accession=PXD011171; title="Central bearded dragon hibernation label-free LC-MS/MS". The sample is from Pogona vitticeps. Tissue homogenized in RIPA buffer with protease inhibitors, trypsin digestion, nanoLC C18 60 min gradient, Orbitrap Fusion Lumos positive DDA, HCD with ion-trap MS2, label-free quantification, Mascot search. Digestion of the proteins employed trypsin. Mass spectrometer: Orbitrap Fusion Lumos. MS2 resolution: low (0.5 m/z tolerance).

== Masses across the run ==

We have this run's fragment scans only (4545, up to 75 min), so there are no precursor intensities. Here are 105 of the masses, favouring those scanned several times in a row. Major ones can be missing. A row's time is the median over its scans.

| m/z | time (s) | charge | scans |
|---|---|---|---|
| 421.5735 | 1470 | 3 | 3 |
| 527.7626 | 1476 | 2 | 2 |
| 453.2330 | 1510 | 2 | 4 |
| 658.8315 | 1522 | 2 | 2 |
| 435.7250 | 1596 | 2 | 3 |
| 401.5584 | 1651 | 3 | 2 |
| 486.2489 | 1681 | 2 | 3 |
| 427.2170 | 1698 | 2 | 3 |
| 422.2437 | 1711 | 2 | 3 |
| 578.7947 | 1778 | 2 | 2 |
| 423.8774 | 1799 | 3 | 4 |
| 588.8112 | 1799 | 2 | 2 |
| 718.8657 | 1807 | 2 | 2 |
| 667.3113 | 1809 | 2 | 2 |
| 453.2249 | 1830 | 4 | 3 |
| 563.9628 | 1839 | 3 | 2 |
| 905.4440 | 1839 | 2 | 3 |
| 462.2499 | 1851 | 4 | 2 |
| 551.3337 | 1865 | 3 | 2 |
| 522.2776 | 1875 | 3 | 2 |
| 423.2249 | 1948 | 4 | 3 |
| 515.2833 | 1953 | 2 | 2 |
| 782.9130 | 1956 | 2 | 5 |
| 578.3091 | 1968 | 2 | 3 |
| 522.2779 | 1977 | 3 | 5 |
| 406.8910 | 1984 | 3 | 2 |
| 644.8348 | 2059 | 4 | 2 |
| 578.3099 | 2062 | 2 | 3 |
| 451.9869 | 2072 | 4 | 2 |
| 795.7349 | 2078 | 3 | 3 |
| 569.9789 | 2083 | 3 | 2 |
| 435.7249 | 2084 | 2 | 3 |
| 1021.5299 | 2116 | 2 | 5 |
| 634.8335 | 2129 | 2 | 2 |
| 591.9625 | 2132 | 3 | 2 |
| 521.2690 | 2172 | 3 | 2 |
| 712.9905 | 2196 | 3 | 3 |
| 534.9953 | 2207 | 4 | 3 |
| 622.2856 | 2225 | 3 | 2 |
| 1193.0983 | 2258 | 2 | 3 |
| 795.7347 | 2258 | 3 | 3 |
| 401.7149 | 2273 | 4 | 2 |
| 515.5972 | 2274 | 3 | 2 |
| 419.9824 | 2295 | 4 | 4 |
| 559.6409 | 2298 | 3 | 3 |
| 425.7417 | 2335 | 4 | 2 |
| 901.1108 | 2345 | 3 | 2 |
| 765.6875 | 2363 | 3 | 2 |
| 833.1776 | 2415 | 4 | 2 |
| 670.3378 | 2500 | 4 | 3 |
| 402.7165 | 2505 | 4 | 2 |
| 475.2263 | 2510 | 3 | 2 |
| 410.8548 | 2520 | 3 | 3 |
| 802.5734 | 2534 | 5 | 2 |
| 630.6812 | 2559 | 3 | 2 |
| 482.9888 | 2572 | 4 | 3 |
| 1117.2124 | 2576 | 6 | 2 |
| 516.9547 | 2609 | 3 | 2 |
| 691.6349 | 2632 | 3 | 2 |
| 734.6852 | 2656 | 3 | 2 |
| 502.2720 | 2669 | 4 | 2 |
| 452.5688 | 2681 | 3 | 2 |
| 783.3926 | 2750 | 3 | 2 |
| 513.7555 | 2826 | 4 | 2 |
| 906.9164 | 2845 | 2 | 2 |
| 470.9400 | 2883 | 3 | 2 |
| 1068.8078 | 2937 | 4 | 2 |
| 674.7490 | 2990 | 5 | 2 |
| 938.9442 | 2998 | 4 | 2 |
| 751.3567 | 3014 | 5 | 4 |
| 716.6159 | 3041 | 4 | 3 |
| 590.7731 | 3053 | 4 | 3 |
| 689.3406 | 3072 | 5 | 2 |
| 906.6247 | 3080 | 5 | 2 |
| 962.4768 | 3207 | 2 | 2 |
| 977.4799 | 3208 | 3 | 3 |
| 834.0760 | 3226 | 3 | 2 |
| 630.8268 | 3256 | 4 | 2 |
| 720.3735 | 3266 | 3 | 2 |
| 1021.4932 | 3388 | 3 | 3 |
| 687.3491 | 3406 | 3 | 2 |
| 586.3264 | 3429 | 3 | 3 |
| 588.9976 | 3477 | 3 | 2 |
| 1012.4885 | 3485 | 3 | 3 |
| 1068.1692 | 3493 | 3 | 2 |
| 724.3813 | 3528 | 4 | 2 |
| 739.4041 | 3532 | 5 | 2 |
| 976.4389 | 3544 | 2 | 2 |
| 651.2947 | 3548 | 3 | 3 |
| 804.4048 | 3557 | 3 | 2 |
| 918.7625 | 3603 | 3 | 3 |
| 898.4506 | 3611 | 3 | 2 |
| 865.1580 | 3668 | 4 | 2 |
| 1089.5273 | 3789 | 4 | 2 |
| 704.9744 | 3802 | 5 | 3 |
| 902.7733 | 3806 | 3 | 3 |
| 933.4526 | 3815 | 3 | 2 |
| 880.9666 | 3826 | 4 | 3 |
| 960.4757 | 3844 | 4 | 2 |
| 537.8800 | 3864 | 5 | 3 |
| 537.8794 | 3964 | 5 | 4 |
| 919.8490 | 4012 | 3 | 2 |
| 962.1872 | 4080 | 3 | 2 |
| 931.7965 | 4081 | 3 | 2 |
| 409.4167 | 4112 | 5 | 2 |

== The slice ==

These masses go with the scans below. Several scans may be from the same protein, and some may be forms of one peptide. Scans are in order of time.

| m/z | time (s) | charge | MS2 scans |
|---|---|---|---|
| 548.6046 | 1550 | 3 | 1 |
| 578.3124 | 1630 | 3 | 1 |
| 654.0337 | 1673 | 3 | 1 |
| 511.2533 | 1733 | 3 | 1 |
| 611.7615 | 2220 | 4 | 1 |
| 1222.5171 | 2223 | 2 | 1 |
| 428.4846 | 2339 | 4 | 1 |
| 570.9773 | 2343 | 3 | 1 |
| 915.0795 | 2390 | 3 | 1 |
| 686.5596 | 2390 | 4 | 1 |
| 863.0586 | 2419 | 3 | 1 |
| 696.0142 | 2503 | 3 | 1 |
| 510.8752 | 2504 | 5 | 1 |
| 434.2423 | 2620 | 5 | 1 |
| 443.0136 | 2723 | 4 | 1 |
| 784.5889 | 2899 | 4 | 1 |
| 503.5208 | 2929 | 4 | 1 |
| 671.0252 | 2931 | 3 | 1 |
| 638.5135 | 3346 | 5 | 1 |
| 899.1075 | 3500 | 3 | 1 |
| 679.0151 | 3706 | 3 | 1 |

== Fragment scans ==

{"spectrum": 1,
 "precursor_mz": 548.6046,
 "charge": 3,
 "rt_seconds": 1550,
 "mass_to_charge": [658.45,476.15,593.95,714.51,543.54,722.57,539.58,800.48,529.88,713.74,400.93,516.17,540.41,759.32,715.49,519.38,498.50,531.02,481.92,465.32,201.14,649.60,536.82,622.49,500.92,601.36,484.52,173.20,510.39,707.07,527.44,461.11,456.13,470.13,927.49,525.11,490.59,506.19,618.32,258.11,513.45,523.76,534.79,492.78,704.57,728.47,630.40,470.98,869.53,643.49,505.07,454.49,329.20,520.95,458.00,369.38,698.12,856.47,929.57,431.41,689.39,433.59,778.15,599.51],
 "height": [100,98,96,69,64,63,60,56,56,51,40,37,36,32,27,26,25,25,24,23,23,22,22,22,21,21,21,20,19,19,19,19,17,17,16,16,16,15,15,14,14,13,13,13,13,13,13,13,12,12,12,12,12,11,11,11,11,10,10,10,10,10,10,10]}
Peptide: AEQEGAEEPSGKAKGR 99%
Source protein: Microtubule-associated protein 1A isoform X1 (MAP1A, A0ABM5EWX5)
Ion assignments: [(173.20, "a2+"), (201.14, "b2+"), (329.20, "b3+"), (400.93, "y8++"), (431.41, "y4+"), (465.32, "y9++"), (529.88, "y10++"), (543.54, "b11++"), (593.95, "y12++"), (658.45, "y13++"), (707.07, "b14++"), (722.57, "y14++"), (800.48, "y8+"), (929.57, "y9+")]

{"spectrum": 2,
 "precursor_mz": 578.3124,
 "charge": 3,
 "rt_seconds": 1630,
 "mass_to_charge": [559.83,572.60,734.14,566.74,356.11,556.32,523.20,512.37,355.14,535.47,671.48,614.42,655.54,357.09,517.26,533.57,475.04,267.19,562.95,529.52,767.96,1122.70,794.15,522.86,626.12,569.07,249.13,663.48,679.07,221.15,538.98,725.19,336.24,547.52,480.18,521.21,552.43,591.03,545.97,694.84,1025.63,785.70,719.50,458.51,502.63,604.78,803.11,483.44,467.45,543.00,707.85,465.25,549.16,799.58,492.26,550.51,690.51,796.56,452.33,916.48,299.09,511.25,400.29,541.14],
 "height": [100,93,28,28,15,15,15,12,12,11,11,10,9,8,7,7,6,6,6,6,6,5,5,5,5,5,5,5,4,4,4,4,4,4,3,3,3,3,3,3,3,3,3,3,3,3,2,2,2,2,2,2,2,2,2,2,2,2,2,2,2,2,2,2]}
Peptide: EHSEKPPEKPVKAEK 99%
Source protein: Microtubule-associated protein 1A isoform X1 (MAP1A, A0ABM5EWX5)
Ion assignments: [(249.13, "b2-H2O+"), (267.19, "b2+"), (355.14, "b9+++ or b6++"), (523.20, "b9-H2O++ or b9-NH3++"), (535.47, "y14+++"), (556.32, "y5-H2O+"), (572.60, "parent-H2O+++"), (626.12, "y11++"), (671.48, "y6+"), (734.14, "y13++"), (799.58, "y7+"), (1025.63, "y9+"), (1122.70, "y10+")]

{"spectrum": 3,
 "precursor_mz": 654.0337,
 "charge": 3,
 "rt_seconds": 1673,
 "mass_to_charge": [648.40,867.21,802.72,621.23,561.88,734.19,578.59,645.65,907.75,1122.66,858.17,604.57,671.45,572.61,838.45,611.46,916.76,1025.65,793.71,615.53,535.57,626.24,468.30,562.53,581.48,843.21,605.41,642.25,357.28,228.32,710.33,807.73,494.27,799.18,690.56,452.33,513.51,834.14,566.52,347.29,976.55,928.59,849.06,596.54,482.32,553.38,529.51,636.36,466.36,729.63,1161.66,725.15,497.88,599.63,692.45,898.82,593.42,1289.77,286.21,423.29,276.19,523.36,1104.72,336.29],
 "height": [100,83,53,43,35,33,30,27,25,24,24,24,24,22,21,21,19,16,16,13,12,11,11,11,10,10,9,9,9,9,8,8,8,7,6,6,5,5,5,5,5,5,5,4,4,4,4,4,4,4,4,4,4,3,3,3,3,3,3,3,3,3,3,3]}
Compared with scan 2, the neutral mass is about 227.16 Da heavier. Recurring here: that scan's y6+, y9+, y10+, y11++, y13++ and y14+++. Shifted by that mass: that scan's b2+ to 494.27 (b4+ here).
Peptide: VKEHSEKPPEKPVKAEK 99%
Source protein: Microtubule-associated protein 1A isoform X1 (MAP1A, A0ABM5EWX5)
Ion assignments: [(228.32, "b2+"), (276.19, "y2+"), (336.29, "y6++"), (347.29, "y3+"), (357.28, "b3+"), (466.36, "a4+"), (468.30, "b8++"), (494.27, "b4+"), (513.51, "y9++"), (535.57, "y14+++"), (561.88, "y10++"), (578.59, "y15+++"), (581.48, "b10++ or b5+"), (621.23, "y16+++"), (626.24, "y11++"), (636.36, "b11-H2O++"), (645.65, "b11++"), (648.40, "parent-H2O+++"), (671.45, "y6+"), (690.56, "y12++"), (692.45, "b6-H2O+"), (710.33, "b6+"), (734.19, "y13++"), (793.71, "y14-H2O++"), (802.72, "y14++"), (807.73, "b14++"), (834.14, "b15-H2O++"), (838.45, "b7+"), (843.21, "b15++"), (858.17, "y15-H2O++"), (867.21, "y15++"), (907.75, "b16++"), (928.59, "y8+"), (1025.65, "y9+"), (1104.72, "y10-H2O+"), (1122.66, "y10+"), (1161.66, "b10+"), (1289.77, "b11+")]

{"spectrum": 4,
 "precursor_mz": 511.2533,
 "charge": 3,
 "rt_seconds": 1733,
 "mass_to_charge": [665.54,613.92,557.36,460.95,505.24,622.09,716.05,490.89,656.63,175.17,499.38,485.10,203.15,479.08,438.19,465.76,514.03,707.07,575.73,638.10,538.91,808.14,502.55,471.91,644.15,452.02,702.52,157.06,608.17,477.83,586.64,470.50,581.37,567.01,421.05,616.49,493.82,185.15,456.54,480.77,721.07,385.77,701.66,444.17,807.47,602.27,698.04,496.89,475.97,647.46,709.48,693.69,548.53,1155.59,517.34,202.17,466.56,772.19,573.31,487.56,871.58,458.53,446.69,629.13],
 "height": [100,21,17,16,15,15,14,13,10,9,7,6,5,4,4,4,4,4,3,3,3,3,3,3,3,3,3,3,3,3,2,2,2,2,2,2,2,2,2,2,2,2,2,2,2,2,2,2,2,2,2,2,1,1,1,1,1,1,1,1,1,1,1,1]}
Peptide: TTSESSVHSVGRER 99%
Source protein: Protein transport protein sec16 (SEC16A, A0A6J0TQ96)
Ion assignments: [(157.06, "y1-H2O+"), (175.17, "y1+"), (185.15, "b2-H2O+"), (203.15, "b2+"), (421.05, "y7++"), (470.50, "y8++"), (514.03, "y9++"), (557.36, "y10++"), (616.49, "y5+"), (622.09, "y11++"), (656.63, "y12-H2O++ or y12-NH3++"), (665.54, "y12++"), (716.05, "y13++")]

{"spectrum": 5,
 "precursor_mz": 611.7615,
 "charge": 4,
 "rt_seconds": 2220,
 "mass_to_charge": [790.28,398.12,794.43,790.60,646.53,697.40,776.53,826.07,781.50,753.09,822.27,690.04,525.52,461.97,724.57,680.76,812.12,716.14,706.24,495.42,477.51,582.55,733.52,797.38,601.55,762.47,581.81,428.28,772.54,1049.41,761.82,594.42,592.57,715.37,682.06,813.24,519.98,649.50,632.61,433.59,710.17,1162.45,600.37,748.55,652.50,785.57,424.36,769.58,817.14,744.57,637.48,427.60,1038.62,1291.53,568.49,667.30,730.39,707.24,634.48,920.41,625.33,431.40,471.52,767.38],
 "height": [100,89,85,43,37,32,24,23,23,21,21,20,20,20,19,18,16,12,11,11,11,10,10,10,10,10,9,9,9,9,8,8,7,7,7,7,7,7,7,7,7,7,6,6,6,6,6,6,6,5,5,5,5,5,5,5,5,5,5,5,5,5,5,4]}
Peptide: AEDHGDASHELESSGGAPSDYGQK 99%
Source protein: Microtubule-associated protein 1A isoform X1 (MAP1A, A0ABM5EWX5)
Ion assignments: [(398.12, "y7++"), (461.97, "y9++"), (495.42, "y4+"), (525.52, "b10++"), (581.81, "b11++"), (625.33, "b6+"), (646.53, "b12++"), (680.76, "b13-H2O++"), (690.04, "b13++"), (697.40, "y6+"), (733.52, "b14++"), (753.09, "b15-H2O++"), (761.82, "b15++"), (776.53, "y7-H2O+"), (781.50, "b16-H2O++"), (790.28, "b16++"), (794.43, "y7+"), (826.07, "b17++"), (920.41, "b9+"), (1049.41, "b10+"), (1162.45, "b11+"), (1291.53, "b12+")]

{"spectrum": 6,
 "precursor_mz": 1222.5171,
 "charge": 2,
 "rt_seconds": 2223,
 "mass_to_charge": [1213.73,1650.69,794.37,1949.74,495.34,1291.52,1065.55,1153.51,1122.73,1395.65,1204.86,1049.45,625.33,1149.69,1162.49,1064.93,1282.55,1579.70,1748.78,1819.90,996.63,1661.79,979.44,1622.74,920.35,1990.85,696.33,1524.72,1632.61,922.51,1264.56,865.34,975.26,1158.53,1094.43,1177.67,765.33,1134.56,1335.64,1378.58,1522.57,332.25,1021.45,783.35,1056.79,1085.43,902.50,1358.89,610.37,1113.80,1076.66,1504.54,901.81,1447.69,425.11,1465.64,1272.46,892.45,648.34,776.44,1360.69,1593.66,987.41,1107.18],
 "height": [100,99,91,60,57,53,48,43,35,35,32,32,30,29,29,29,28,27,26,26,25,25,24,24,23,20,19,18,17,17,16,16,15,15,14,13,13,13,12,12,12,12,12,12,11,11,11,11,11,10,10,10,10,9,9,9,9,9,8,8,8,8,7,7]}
The same neutral mass as scan 5, at another charge and at about the same time. Shared peaks include that scan's b6+, b9+, b10+, b11+, b12+, y4+ and y7+.
Peptide: AEDHGDASHELESSGGAPSDYGQK 99%
Source protein: Microtubule-associated protein 1A isoform X1 (MAP1A, A0ABM5EWX5)
Ion assignments: [(332.25, "y3+"), (425.11, "a4+"), (495.34, "y4+"), (610.37, "y5+"), (625.33, "b6+"), (696.33, "b7+"), (765.33, "b8-H2O+"), (776.44, "y7-H2O+"), (783.35, "b8+"), (794.37, "y7+"), (865.34, "y8+"), (892.45, "a9+"), (902.50, "b9-H2O+"), (920.35, "b9+"), (922.51, "y9+"), (979.44, "y10+"), (987.41, "y20-H2O++"), (996.63, "y20++"), (1021.45, "a10+"), (1049.45, "b10+"), (1064.93, "y21++"), (1085.43, "b22++"), (1122.73, "y22++"), (1134.56, "a11+"), (1149.69, "b23++"), (1153.51, "y12+"), (1162.49, "b11+"), (1213.73, "parent-H2O++"), (1264.56, "y13-H2O+"), (1282.55, "y13+"), (1291.52, "b12+"), (1360.69, "b13-H2O+"), (1378.58, "b13+"), (1395.65, "y14+"), (1447.69, "b14-H2O+"), (1465.64, "b14+"), (1504.54, "b15-H2O+"), (1522.57, "b15+"), (1524.72, "y15+"), (1579.70, "b16+"), (1632.61, "b17-H2O+"), (1650.69, "b17+"), (1661.79, "y16+"), (1748.78, "y17+"), (1819.90, "y18+"), (1949.74, "b20+")]

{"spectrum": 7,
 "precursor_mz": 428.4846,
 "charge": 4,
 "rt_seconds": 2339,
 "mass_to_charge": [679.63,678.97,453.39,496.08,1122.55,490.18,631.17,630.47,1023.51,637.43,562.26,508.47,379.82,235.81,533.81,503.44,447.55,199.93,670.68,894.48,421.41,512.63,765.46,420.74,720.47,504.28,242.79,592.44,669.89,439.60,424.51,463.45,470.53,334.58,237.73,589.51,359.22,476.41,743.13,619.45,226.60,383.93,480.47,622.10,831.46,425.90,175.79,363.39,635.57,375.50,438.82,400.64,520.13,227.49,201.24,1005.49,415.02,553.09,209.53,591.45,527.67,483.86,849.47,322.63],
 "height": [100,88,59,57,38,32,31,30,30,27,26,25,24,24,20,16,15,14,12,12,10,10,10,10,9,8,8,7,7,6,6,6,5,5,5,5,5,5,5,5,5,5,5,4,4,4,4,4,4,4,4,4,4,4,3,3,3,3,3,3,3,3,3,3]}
Peptide: LLKPHVEEKEEGFR 99%
Source protein: Microtubule-associated protein 1A isoform X1 (MAP1A, A0ABM5EWX5)
Ion assignments: [(420.74, "y10+++"), (496.08, "y12+++"), (503.44, "y8-H2O++"), (508.47, "y4+"), (512.63, "y8++"), (562.26, "y9++"), (589.51, "b5+"), (630.47, "y10++"), (637.43, "y5+"), (669.89, "y11-H2O++"), (678.97, "y11++"), (743.13, "y12++"), (765.46, "y6+"), (894.48, "y7+"), (1005.49, "y8-H2O+"), (1023.51, "y8+"), (1122.55, "y9+")]

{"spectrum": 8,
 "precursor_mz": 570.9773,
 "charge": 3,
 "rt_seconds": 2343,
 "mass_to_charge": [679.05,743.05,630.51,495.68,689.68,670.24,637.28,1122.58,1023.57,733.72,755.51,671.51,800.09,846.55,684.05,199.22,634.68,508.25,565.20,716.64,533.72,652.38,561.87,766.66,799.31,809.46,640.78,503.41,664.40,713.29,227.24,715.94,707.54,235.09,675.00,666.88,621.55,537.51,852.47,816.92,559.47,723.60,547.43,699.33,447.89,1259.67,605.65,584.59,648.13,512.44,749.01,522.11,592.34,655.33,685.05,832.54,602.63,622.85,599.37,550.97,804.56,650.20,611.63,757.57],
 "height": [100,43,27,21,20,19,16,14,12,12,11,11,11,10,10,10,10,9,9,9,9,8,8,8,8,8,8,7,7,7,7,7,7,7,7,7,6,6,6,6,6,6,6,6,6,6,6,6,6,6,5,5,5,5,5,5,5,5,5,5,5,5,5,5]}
Same neutral mass as scan 7, at another charge and at about the same time. Shared peaks include that scan's y8+, y8++, y9+, y9++, y10++, y11++, y12++ and y12+++.
Peptide: LLKPHVEEKEEGFR 99%
Source protein: Microtubule-associated protein 1A isoform X1 (MAP1A, A0ABM5EWX5)
Ion assignments: [(199.22, "a2+"), (227.24, "b2+"), (447.89, "y7++"), (495.68, "y12+++"), (508.25, "y4+"), (512.44, "y8++"), (533.72, "y13+++"), (561.87, "y9++"), (565.20, "parent-H2O+++"), (602.63, "b10++"), (630.51, "y10++"), (637.28, "y5+"), (666.88, "b11++"), (671.51, "b6-NH3+"), (679.05, "y11++"), (743.05, "y12++"), (799.31, "y13++"), (1023.57, "y8+"), (1122.58, "y9+"), (1259.67, "y10+")]

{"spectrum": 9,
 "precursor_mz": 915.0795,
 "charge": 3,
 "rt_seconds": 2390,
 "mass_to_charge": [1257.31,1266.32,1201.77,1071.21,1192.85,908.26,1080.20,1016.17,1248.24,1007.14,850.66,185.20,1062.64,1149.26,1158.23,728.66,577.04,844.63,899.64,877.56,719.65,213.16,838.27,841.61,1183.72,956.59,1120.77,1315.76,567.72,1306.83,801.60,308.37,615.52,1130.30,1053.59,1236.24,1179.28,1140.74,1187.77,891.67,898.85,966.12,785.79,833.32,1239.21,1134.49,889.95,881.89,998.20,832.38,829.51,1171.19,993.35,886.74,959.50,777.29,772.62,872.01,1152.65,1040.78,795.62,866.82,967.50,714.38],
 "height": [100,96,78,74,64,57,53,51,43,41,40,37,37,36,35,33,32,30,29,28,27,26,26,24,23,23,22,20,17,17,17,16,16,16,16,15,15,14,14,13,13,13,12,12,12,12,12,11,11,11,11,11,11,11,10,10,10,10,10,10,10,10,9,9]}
Peptide: IVESGVQTDDEDSTDMGYADRRQR 99%
Source protein: Protein piccolo isoform X3 (PCLO, A0ABM5GGW9)
Ion assignments: [(185.20, "a2+"), (213.16, "b2+"), (308.37, "y4++"), (577.04, "y9++"), (615.52, "y4+"), (728.66, "y12++"), (772.62, "y20+++"), (785.79, "y13++"), (801.60, "y6+ or y21+++"), (844.63, "y22+++"), (850.66, "y14++"), (877.56, "y23+++"), (908.26, "y15++"), (956.59, "y16-H2O++"), (1007.14, "b19++ or y17-H2O++"), (1016.17, "y17++"), (1080.20, "y18++"), (1152.65, "y9+"), (1158.23, "y20++"), (1201.77, "y21++"), (1266.32, "y22++"), (1315.76, "y23++")]

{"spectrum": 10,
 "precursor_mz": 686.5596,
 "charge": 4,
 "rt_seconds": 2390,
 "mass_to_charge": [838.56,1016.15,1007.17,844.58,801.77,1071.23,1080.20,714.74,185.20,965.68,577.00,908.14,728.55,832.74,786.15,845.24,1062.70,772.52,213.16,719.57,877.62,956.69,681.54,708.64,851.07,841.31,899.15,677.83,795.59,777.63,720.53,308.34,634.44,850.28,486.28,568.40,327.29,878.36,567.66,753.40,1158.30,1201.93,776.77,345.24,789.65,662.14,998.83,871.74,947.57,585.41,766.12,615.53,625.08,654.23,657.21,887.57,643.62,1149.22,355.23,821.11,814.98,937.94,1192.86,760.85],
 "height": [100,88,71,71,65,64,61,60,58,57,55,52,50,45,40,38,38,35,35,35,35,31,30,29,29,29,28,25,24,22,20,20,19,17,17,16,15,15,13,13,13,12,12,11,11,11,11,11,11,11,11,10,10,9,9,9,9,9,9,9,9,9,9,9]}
Same neutral mass as scan 9, in a different charge state and at about the same time. Recurring here: scan 9's y15++, y17++, y18++, y20++, y20+++, y21++, y22+++ and y23+++.
Peptide: IVESGVQTDDEDSTDMGYADRRQR 99%
Source protein: Protein piccolo isoform X3 (PCLO, A0ABM5GGW9)
Ion assignments: [(185.20, "a2+"), (213.16, "b2+"), (308.34, "y4++"), (486.28, "b5+"), (577.00, "y9++"), (585.41, "b6+"), (615.53, "y4+"), (634.44, "y10++"), (677.83, "y17+++"), (728.55, "y12++"), (772.52, "y20+++"), (786.15, "y13++"), (801.77, "y21+++ or y6+"), (844.58, "y22+++"), (850.28, "y14++"), (877.62, "y23+++"), (908.14, "y15++"), (947.57, "y7-NH3+"), (965.68, "y16++"), (1007.17, "b19++ or y17-H2O++"), (1016.15, "y17++"), (1080.20, "y18++"), (1158.30, "y20++"), (1201.93, "y21++")]

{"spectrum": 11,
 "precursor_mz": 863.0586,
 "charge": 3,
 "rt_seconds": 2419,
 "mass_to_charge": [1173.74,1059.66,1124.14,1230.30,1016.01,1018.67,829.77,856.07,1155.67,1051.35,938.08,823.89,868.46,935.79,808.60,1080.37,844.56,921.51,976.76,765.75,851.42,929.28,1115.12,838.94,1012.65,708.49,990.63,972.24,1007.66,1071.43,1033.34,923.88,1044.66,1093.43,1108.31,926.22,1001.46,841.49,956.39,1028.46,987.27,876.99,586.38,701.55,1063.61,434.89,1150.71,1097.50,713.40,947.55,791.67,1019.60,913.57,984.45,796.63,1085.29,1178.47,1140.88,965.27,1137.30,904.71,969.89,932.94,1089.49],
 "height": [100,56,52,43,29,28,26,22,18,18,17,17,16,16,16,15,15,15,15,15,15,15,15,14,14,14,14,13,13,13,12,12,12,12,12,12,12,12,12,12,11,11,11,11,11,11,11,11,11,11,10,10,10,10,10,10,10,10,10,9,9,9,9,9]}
Peptide: KIVESGVQTDDEDSTDMGYADRR 99%
Source protein: Protein piccolo isoform X3 (PCLO, A0ABM5GGW9)
Ion assignments: [(708.49, "y12++"), (713.40, "b7+"), (765.75, "y13++"), (841.49, "b8+"), (851.42, "y7-NH3+ or b16-H2O++"), (868.46, "y7+"), (926.22, "b17++"), (938.08, "y16++"), (1016.01, "y18++"), (1059.66, "y19++"), (1071.43, "b20++"), (1124.14, "y20++"), (1173.74, "y21++"), (1230.30, "y22++")]

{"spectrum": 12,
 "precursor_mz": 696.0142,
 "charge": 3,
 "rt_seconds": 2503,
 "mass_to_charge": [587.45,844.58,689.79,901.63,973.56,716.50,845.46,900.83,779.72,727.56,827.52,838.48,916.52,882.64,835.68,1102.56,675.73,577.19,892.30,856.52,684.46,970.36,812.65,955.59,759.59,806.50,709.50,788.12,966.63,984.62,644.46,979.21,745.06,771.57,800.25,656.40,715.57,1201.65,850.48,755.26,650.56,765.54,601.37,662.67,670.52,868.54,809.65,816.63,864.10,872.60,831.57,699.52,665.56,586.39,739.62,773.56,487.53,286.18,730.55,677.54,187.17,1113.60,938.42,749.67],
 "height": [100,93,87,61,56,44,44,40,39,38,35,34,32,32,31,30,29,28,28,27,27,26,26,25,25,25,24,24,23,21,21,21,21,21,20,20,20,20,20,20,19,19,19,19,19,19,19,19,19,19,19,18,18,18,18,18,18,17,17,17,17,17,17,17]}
Peptide: EGVLEKAEQEGAEEPSGKAK 99%
Source protein: Microtubule-associated protein 1A isoform X1 (MAP1A, A0ABM5EWX5)
Ion assignments: [(187.17, "b2+"), (286.18, "b3+"), (487.53, "y10++"), (587.45, "y6+"), (601.37, "y17+++"), (656.40, "b6+"), (699.52, "a7+ or y7-NH3+"), (709.50, "b7-H2O+"), (716.50, "y7+"), (727.56, "b7+"), (779.72, "y15++"), (827.52, "y8-H2O+"), (838.48, "b8-H2O+"), (844.58, "y16++"), (845.46, "y8+"), (856.52, "b8+"), (900.83, "y17++"), (916.52, "y9+"), (955.59, "y10-H2O+"), (966.63, "b9-H2O+"), (973.56, "y10+"), (979.21, "y19++"), (984.62, "b9+"), (1102.56, "y11+"), (1113.60, "b10+")]

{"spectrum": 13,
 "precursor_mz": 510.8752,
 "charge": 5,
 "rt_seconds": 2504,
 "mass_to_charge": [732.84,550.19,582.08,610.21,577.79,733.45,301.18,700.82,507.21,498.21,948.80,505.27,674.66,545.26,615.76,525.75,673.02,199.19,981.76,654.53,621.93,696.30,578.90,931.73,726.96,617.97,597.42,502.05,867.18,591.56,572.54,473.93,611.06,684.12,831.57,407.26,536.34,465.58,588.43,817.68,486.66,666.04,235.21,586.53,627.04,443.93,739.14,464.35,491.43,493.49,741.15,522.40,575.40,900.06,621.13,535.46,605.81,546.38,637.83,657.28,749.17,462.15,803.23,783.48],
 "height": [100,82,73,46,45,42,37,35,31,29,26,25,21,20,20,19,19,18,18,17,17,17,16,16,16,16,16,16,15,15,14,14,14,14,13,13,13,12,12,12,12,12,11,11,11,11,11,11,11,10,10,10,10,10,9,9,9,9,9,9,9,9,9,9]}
Peptide: LLKPHVEEKEEGFRSVHAYPGK 99%
Source protein: Microtubule-associated protein 1A isoform X1 (MAP1A, A0ABM5EWX5)
Ion assignments: [(199.19, "a2+"), (301.18, "y3+"), (464.35, "y4+"), (473.93, "b8++"), (535.46, "y5+"), (610.21, "y11++"), (674.66, "y12++"), (700.82, "y18+++"), (732.84, "y19+++"), (739.14, "y13++"), (803.23, "y14++"), (817.68, "b7+"), (981.76, "y17++")]

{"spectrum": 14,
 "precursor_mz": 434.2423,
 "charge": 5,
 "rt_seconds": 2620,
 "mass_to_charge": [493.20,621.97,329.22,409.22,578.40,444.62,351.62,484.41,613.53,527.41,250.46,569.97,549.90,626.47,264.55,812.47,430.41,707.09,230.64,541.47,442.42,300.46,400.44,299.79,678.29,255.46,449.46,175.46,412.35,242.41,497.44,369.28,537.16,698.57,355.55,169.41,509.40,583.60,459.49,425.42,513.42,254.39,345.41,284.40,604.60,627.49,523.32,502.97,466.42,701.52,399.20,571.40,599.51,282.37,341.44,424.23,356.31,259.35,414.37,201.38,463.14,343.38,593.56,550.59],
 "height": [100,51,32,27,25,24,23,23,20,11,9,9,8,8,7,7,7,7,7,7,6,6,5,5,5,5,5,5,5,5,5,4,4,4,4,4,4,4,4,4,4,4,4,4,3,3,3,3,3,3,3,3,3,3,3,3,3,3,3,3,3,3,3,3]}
Peptide: no confident match

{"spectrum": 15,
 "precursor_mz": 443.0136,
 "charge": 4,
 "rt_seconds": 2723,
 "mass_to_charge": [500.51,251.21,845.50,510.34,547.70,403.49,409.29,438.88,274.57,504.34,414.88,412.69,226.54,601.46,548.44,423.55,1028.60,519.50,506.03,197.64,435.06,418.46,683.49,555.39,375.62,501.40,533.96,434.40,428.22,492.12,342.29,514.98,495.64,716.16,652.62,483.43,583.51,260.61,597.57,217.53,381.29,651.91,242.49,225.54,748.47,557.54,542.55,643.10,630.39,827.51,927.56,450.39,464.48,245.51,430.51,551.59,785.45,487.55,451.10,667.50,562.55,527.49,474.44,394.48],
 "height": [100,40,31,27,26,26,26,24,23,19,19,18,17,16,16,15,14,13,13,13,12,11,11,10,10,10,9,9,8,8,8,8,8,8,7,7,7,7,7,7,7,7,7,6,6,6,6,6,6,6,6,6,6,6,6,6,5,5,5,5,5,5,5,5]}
Peptide: KIPKTDLKPFTPEVR 99%
Source protein: Microtubule-associated protein 1A isoform X1 (MAP1A, A0ABM5EWX5)
Ion assignments: [(242.49, "b2+"), (274.57, "y2+"), (342.29, "b6++"), (403.49, "y3+"), (423.55, "y7++"), (438.88, "parent-H2O++++"), (483.43, "y4-NH3+"), (487.55, "y8++"), (500.51, "y4+"), (501.40, "y4+ 13C"), (510.34, "y13+++"), (551.59, "b5-NH3+"), (583.51, "y5-H2O+"), (601.46, "y5+"), (683.49, "b6+"), (716.16, "y12++"), (845.50, "y7+")]

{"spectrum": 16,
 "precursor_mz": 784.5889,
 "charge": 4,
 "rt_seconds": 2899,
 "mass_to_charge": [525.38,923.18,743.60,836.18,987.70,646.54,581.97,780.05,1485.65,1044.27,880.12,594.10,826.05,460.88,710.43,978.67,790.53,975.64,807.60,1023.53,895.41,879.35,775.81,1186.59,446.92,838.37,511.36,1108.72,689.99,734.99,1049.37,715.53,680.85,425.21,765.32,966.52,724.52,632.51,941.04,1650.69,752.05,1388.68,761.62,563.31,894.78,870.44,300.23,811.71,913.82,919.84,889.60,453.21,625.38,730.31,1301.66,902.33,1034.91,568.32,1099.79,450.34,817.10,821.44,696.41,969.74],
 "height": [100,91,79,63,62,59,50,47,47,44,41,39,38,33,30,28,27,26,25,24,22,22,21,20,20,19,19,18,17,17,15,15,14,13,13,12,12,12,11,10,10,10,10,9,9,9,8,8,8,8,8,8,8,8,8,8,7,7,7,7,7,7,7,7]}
Compared with scan 6, the neutral mass is about 691.31 Da heavier. The peaks in common include that scan's b6+, b10+ and b17+. Moved by the same mass: that scan's y3+ to 1023.53 (y8+ here), y4+ to 1186.59 (y9+ here), y5+ to 1301.66 (y10+ here), y7+ to 1485.65 (y12+ here).
Peptide: AEDHGDASHELESSGGAPSDYGQKFLC[Carbamidomethyl]DR 99%
Source protein: Microtubule-associated protein 1A isoform X1 (MAP1A, A0ABM5EWX5)
Ion assignments: [(425.21, "a4+"), (450.34, "y3+"), (453.21, "b4+"), (460.88, "b9++"), (525.38, "b10++"), (563.31, "y4+"), (581.97, "b11++"), (594.10, "y9++"), (625.38, "b6+"), (646.54, "b12++"), (689.99, "b13++"), (710.43, "y5+"), (724.52, "b14-H2O++"), (743.60, "y12++"), (765.32, "b8-H2O+"), (780.05, "parent-H2O++++"), (790.53, "b16++"), (807.60, "y14++"), (817.10, "b17-H2O++"), (821.44, "y6-NH3+"), (826.05, "b17++"), (836.18, "y15++"), (838.37, "y6+"), (879.35, "y16++"), (895.41, "y25+++"), (902.33, "b9-H2O+"), (923.18, "y17++"), (941.04, "y26+++"), (966.52, "y7+"), (975.64, "b20++"), (978.67, "y18-H2O++"), (987.70, "y18++"), (1023.53, "y8+"), (1034.91, "y19-H2O++"), (1044.27, "y19++"), (1049.37, "b10+"), (1099.79, "y20-H2O++"), (1108.72, "y20++"), (1186.59, "y9+"), (1301.66, "y10+"), (1388.68, "y11+"), (1485.65, "y12+"), (1650.69, "b17+")]

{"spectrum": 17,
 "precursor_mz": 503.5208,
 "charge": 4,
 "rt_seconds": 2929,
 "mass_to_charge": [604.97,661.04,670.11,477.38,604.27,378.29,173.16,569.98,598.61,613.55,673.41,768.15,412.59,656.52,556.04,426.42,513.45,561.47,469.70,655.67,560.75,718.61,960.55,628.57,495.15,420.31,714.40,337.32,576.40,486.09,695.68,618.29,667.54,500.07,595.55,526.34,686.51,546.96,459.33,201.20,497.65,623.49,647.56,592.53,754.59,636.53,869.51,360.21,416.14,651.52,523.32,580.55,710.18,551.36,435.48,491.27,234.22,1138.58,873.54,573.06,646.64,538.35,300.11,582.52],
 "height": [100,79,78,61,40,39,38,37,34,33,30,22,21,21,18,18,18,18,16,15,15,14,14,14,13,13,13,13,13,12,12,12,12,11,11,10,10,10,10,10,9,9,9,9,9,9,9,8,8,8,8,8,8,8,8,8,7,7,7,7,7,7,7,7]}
Peptide: SLPDRTPFHSSLPVVGSSK 99%
Source protein: Dematin isoform X4 (DMTN, A0ABM5EQ03)
Ion assignments: [(173.16, "a2+"), (201.20, "b2+"), (234.22, "y2+"), (337.32, "y7++"), (360.21, "y4-H2O+"), (378.29, "y4+"), (459.33, "y5-H2O+"), (477.38, "y5+"), (526.34, "b9++"), (551.36, "b5-H2O+"), (560.75, "b10-H2O++"), (569.98, "b10++"), (576.40, "y6+"), (604.27, "b11-H2O++ or y17+++"), (613.55, "b11++"), (661.04, "b12-H2O++"), (670.11, "b12++"), (673.41, "y7+"), (718.61, "b13++"), (768.15, "b14++"), (873.54, "y9+"), (960.55, "y10+"), (1138.58, "b10+")]

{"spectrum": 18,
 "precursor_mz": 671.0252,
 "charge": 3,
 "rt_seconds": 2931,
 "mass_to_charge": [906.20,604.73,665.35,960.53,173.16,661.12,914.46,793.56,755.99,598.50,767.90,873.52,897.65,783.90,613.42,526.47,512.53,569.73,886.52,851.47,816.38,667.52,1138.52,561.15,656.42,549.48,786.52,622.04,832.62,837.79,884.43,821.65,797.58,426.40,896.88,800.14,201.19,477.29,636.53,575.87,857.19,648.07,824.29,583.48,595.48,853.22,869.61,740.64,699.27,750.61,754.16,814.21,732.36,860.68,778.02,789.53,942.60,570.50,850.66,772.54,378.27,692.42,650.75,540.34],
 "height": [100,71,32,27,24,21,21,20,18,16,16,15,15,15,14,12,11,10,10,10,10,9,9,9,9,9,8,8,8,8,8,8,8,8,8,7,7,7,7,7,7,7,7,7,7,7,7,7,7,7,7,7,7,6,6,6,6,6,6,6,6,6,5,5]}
The same neutral mass as scan 17, in a different charge state and at about the same time. Shared peaks include that scan's b10+, b10++, b11++, b14++, y4+, y5+, y9+ and y10+.
Peptide: SLPDRTPFHSSLPVVGSSK 99%
Source protein: Dematin isoform X4 (DMTN, A0ABM5EQ03)
Ion assignments: [(173.16, "a2+"), (201.19, "b2+"), (378.27, "y4+"), (477.29, "y5+"), (512.53, "b14+++"), (526.47, "b9++"), (540.34, "y11-H2O++"), (549.48, "y11++"), (569.73, "b10++"), (613.42, "b11++"), (656.42, "y7-NH3+"), (665.35, "parent-H2O+++"), (767.90, "b14++"), (786.52, "y8+"), (800.14, "y15++"), (873.52, "y9+"), (886.52, "a8+"), (906.20, "y17++"), (914.46, "b8+"), (960.53, "y10+"), (1138.52, "b10+")]

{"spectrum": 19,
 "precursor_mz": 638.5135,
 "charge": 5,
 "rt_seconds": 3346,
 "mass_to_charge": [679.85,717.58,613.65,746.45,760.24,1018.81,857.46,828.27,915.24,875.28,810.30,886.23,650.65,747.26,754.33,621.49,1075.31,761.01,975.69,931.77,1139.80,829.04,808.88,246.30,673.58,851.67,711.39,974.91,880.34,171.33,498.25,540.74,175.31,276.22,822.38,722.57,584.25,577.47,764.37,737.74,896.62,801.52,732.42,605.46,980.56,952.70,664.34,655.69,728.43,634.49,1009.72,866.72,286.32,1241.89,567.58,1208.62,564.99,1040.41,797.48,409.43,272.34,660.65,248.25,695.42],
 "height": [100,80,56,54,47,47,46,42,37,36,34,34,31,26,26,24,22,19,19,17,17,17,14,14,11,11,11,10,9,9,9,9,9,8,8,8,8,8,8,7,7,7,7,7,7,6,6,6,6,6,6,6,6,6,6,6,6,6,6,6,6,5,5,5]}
Peptide: GLDC[Carbamidomethyl]SSSGFELSSLEKHEPSILFRHEAR 99%
Source protein: Microtubule-associated protein 1A isoform X1 (MAP1A, A0ABM5EWX5)
Ion assignments: [(171.33, "b2+"), (175.31, "y1+"), (246.30, "y2+"), (286.32, "b3+"), (564.99, "y9++"), (613.65, "y10++"), (621.49, "y15+++"), (650.65, "y16+++"), (673.58, "y17-H2O+++"), (679.85, "y17+++"), (754.33, "y19-H2O+++ or b21+++"), (760.24, "y19+++"), (764.37, "b8+"), (797.48, "y6-H2O+"), (810.30, "y13++"), (828.27, "y21+++"), (857.46, "y22+++"), (875.28, "y14++"), (880.34, "y23-H2O+++"), (886.23, "y23+++"), (915.24, "y24+++"), (931.77, "y15++"), (974.91, "y16++"), (1009.72, "y17-H2O++"), (1018.81, "y17++"), (1040.41, "b10+"), (1075.31, "y18++"), (1139.80, "y19++"), (1208.62, "y10-NH3+"), (1241.89, "y21++")]

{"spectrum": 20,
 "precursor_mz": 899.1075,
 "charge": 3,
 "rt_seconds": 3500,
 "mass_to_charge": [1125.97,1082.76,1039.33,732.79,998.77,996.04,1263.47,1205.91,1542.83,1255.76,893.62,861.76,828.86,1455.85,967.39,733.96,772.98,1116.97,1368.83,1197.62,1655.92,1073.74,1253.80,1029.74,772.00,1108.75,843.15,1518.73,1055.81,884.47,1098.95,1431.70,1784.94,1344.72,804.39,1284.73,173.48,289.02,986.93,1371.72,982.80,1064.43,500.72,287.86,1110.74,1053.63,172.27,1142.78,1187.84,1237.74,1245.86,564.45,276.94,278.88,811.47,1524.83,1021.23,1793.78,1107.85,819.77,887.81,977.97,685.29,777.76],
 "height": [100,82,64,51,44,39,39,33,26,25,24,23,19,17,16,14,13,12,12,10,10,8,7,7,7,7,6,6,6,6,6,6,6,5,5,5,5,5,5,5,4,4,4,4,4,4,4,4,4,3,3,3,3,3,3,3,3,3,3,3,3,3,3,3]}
Peptide: GLDC[Carbamidomethyl]SSSGFELSSLEKHEPSILFR 99%
Source protein: Microtubule-associated protein 1A isoform X1 (MAP1A, A0ABM5EWX5)
Ion assignments: [(732.79, "y6+"), (733.96, "y6+ 13C"), (772.00, "y13++"), (804.39, "y21+++"), (828.86, "y14++"), (861.76, "y7+"), (982.80, "b18++"), (998.77, "y8+"), (1029.74, "y18-H2O++"), (1108.75, "y9-H2O+"), (1116.97, "y20-H2O++ or y20-NH3++"), (1125.97, "y20++"), (1187.84, "b22++"), (1205.91, "y21++"), (1237.74, "y10-H2O+"), (1255.76, "y10+"), (1263.47, "y22++"), (1368.83, "y11+"), (1455.85, "y12+"), (1542.83, "y13+"), (1655.92, "y14+"), (1784.94, "y15+")]

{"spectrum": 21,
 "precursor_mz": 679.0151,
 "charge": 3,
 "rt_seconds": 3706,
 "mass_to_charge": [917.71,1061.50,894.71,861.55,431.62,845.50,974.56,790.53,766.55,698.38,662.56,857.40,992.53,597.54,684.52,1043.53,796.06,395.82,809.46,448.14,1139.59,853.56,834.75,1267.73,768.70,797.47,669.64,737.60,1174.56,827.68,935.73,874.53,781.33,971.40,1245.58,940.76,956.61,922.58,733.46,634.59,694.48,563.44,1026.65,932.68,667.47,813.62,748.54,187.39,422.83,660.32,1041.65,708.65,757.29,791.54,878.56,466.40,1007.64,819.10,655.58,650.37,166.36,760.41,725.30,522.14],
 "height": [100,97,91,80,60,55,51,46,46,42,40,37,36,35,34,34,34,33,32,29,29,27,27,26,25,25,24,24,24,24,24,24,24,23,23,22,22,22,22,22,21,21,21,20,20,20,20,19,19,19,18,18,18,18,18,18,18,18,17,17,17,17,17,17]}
Peptide: KHISPVQALSEFKAMDSF 99%
Source protein: Catenin alpha-2 (CTNNA2, A0ABM5GKL2)
Ion assignments: [(166.36, "y1+"), (395.82, "b7++"), (431.62, "b8++"), (466.40, "b4+"), (563.44, "b5+"), (662.56, "b6+"), (669.64, "b12++"), (698.38, "y6+"), (733.46, "b13++"), (790.53, "b7+"), (791.54, "b7+ 13C"), (834.75, "b15++"), (845.50, "y7+"), (861.55, "b8+"), (935.73, "b17++"), (956.61, "b9-H2O+ or y8-H2O+"), (974.56, "y8+ or b9+"), (1061.50, "y9+"), (1174.56, "y10+"), (1245.58, "y11+")]

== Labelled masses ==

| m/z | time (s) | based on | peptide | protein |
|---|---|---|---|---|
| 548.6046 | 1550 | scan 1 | AEQEGAEEPSGKAKGR | MAP1A |
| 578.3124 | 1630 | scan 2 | EHSEKPPEKPVKAEK | MAP1A |
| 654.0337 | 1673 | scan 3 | VKEHSEKPPEKPVKAEK | MAP1A |
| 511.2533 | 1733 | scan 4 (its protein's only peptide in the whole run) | TTSESSVHSVGRER | SEC16A (rests on one peptide) |
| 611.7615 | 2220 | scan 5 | AEDHGDASHELESSGGAPSDYGQK | MAP1A |
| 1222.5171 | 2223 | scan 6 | AEDHGDASHELESSGGAPSDYGQK | MAP1A |
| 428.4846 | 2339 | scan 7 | LLKPHVEEKEEGFR | MAP1A |
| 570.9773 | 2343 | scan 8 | LLKPHVEEKEEGFR | MAP1A |
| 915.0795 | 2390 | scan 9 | IVESGVQTDDEDSTDMGYADRRQR | PCLO |
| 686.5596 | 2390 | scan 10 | IVESGVQTDDEDSTDMGYADRRQR | PCLO |
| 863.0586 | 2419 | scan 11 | KIVESGVQTDDEDSTDMGYADRR | PCLO |
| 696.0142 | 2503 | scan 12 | EGVLEKAEQEGAEEPSGKAK | MAP1A |
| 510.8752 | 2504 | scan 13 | LLKPHVEEKEEGFRSVHAYPGK | MAP1A |
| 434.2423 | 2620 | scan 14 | unknown | - |
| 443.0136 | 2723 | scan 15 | KIPKTDLKPFTPEVR | MAP1A |
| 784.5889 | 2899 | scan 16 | AEDHGDASHELESSGGAPSDYGQKFLC[Carbamidomethyl]DR | MAP1A |
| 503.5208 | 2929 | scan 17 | SLPDRTPFHSSLPVVGSSK | DMTN |
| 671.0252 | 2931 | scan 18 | SLPDRTPFHSSLPVVGSSK | DMTN |
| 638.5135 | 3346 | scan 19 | GLDC[Carbamidomethyl]SSSGFELSSLEKHEPSILFRHEAR | MAP1A |
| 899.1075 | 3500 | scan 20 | GLDC[Carbamidomethyl]SSSGFELSSLEKHEPSILFR | MAP1A |
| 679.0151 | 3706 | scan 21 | KHISPVQALSEFKAMDSF | CTNNA2 |

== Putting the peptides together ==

- Scans 1, 2, 3, 5, 6, 7, 8, 12, 13, 15, 16, 19 and 20: 11 peptides of Microtubule-associated protein 1A isoform X1 (MAP1A, A0ABM5EWX5). These scans cover residues 573-589, 669-683, 889-910, 2395-2422, 2692-2720 and 2934-2955 of its 3096 residues.
- Scans 9, 10 and 11: 2 peptides of Protein piccolo isoform X3 (PCLO, A0ABM5GGW9). These scans cover residues 3526-3550 of its 5299 residues.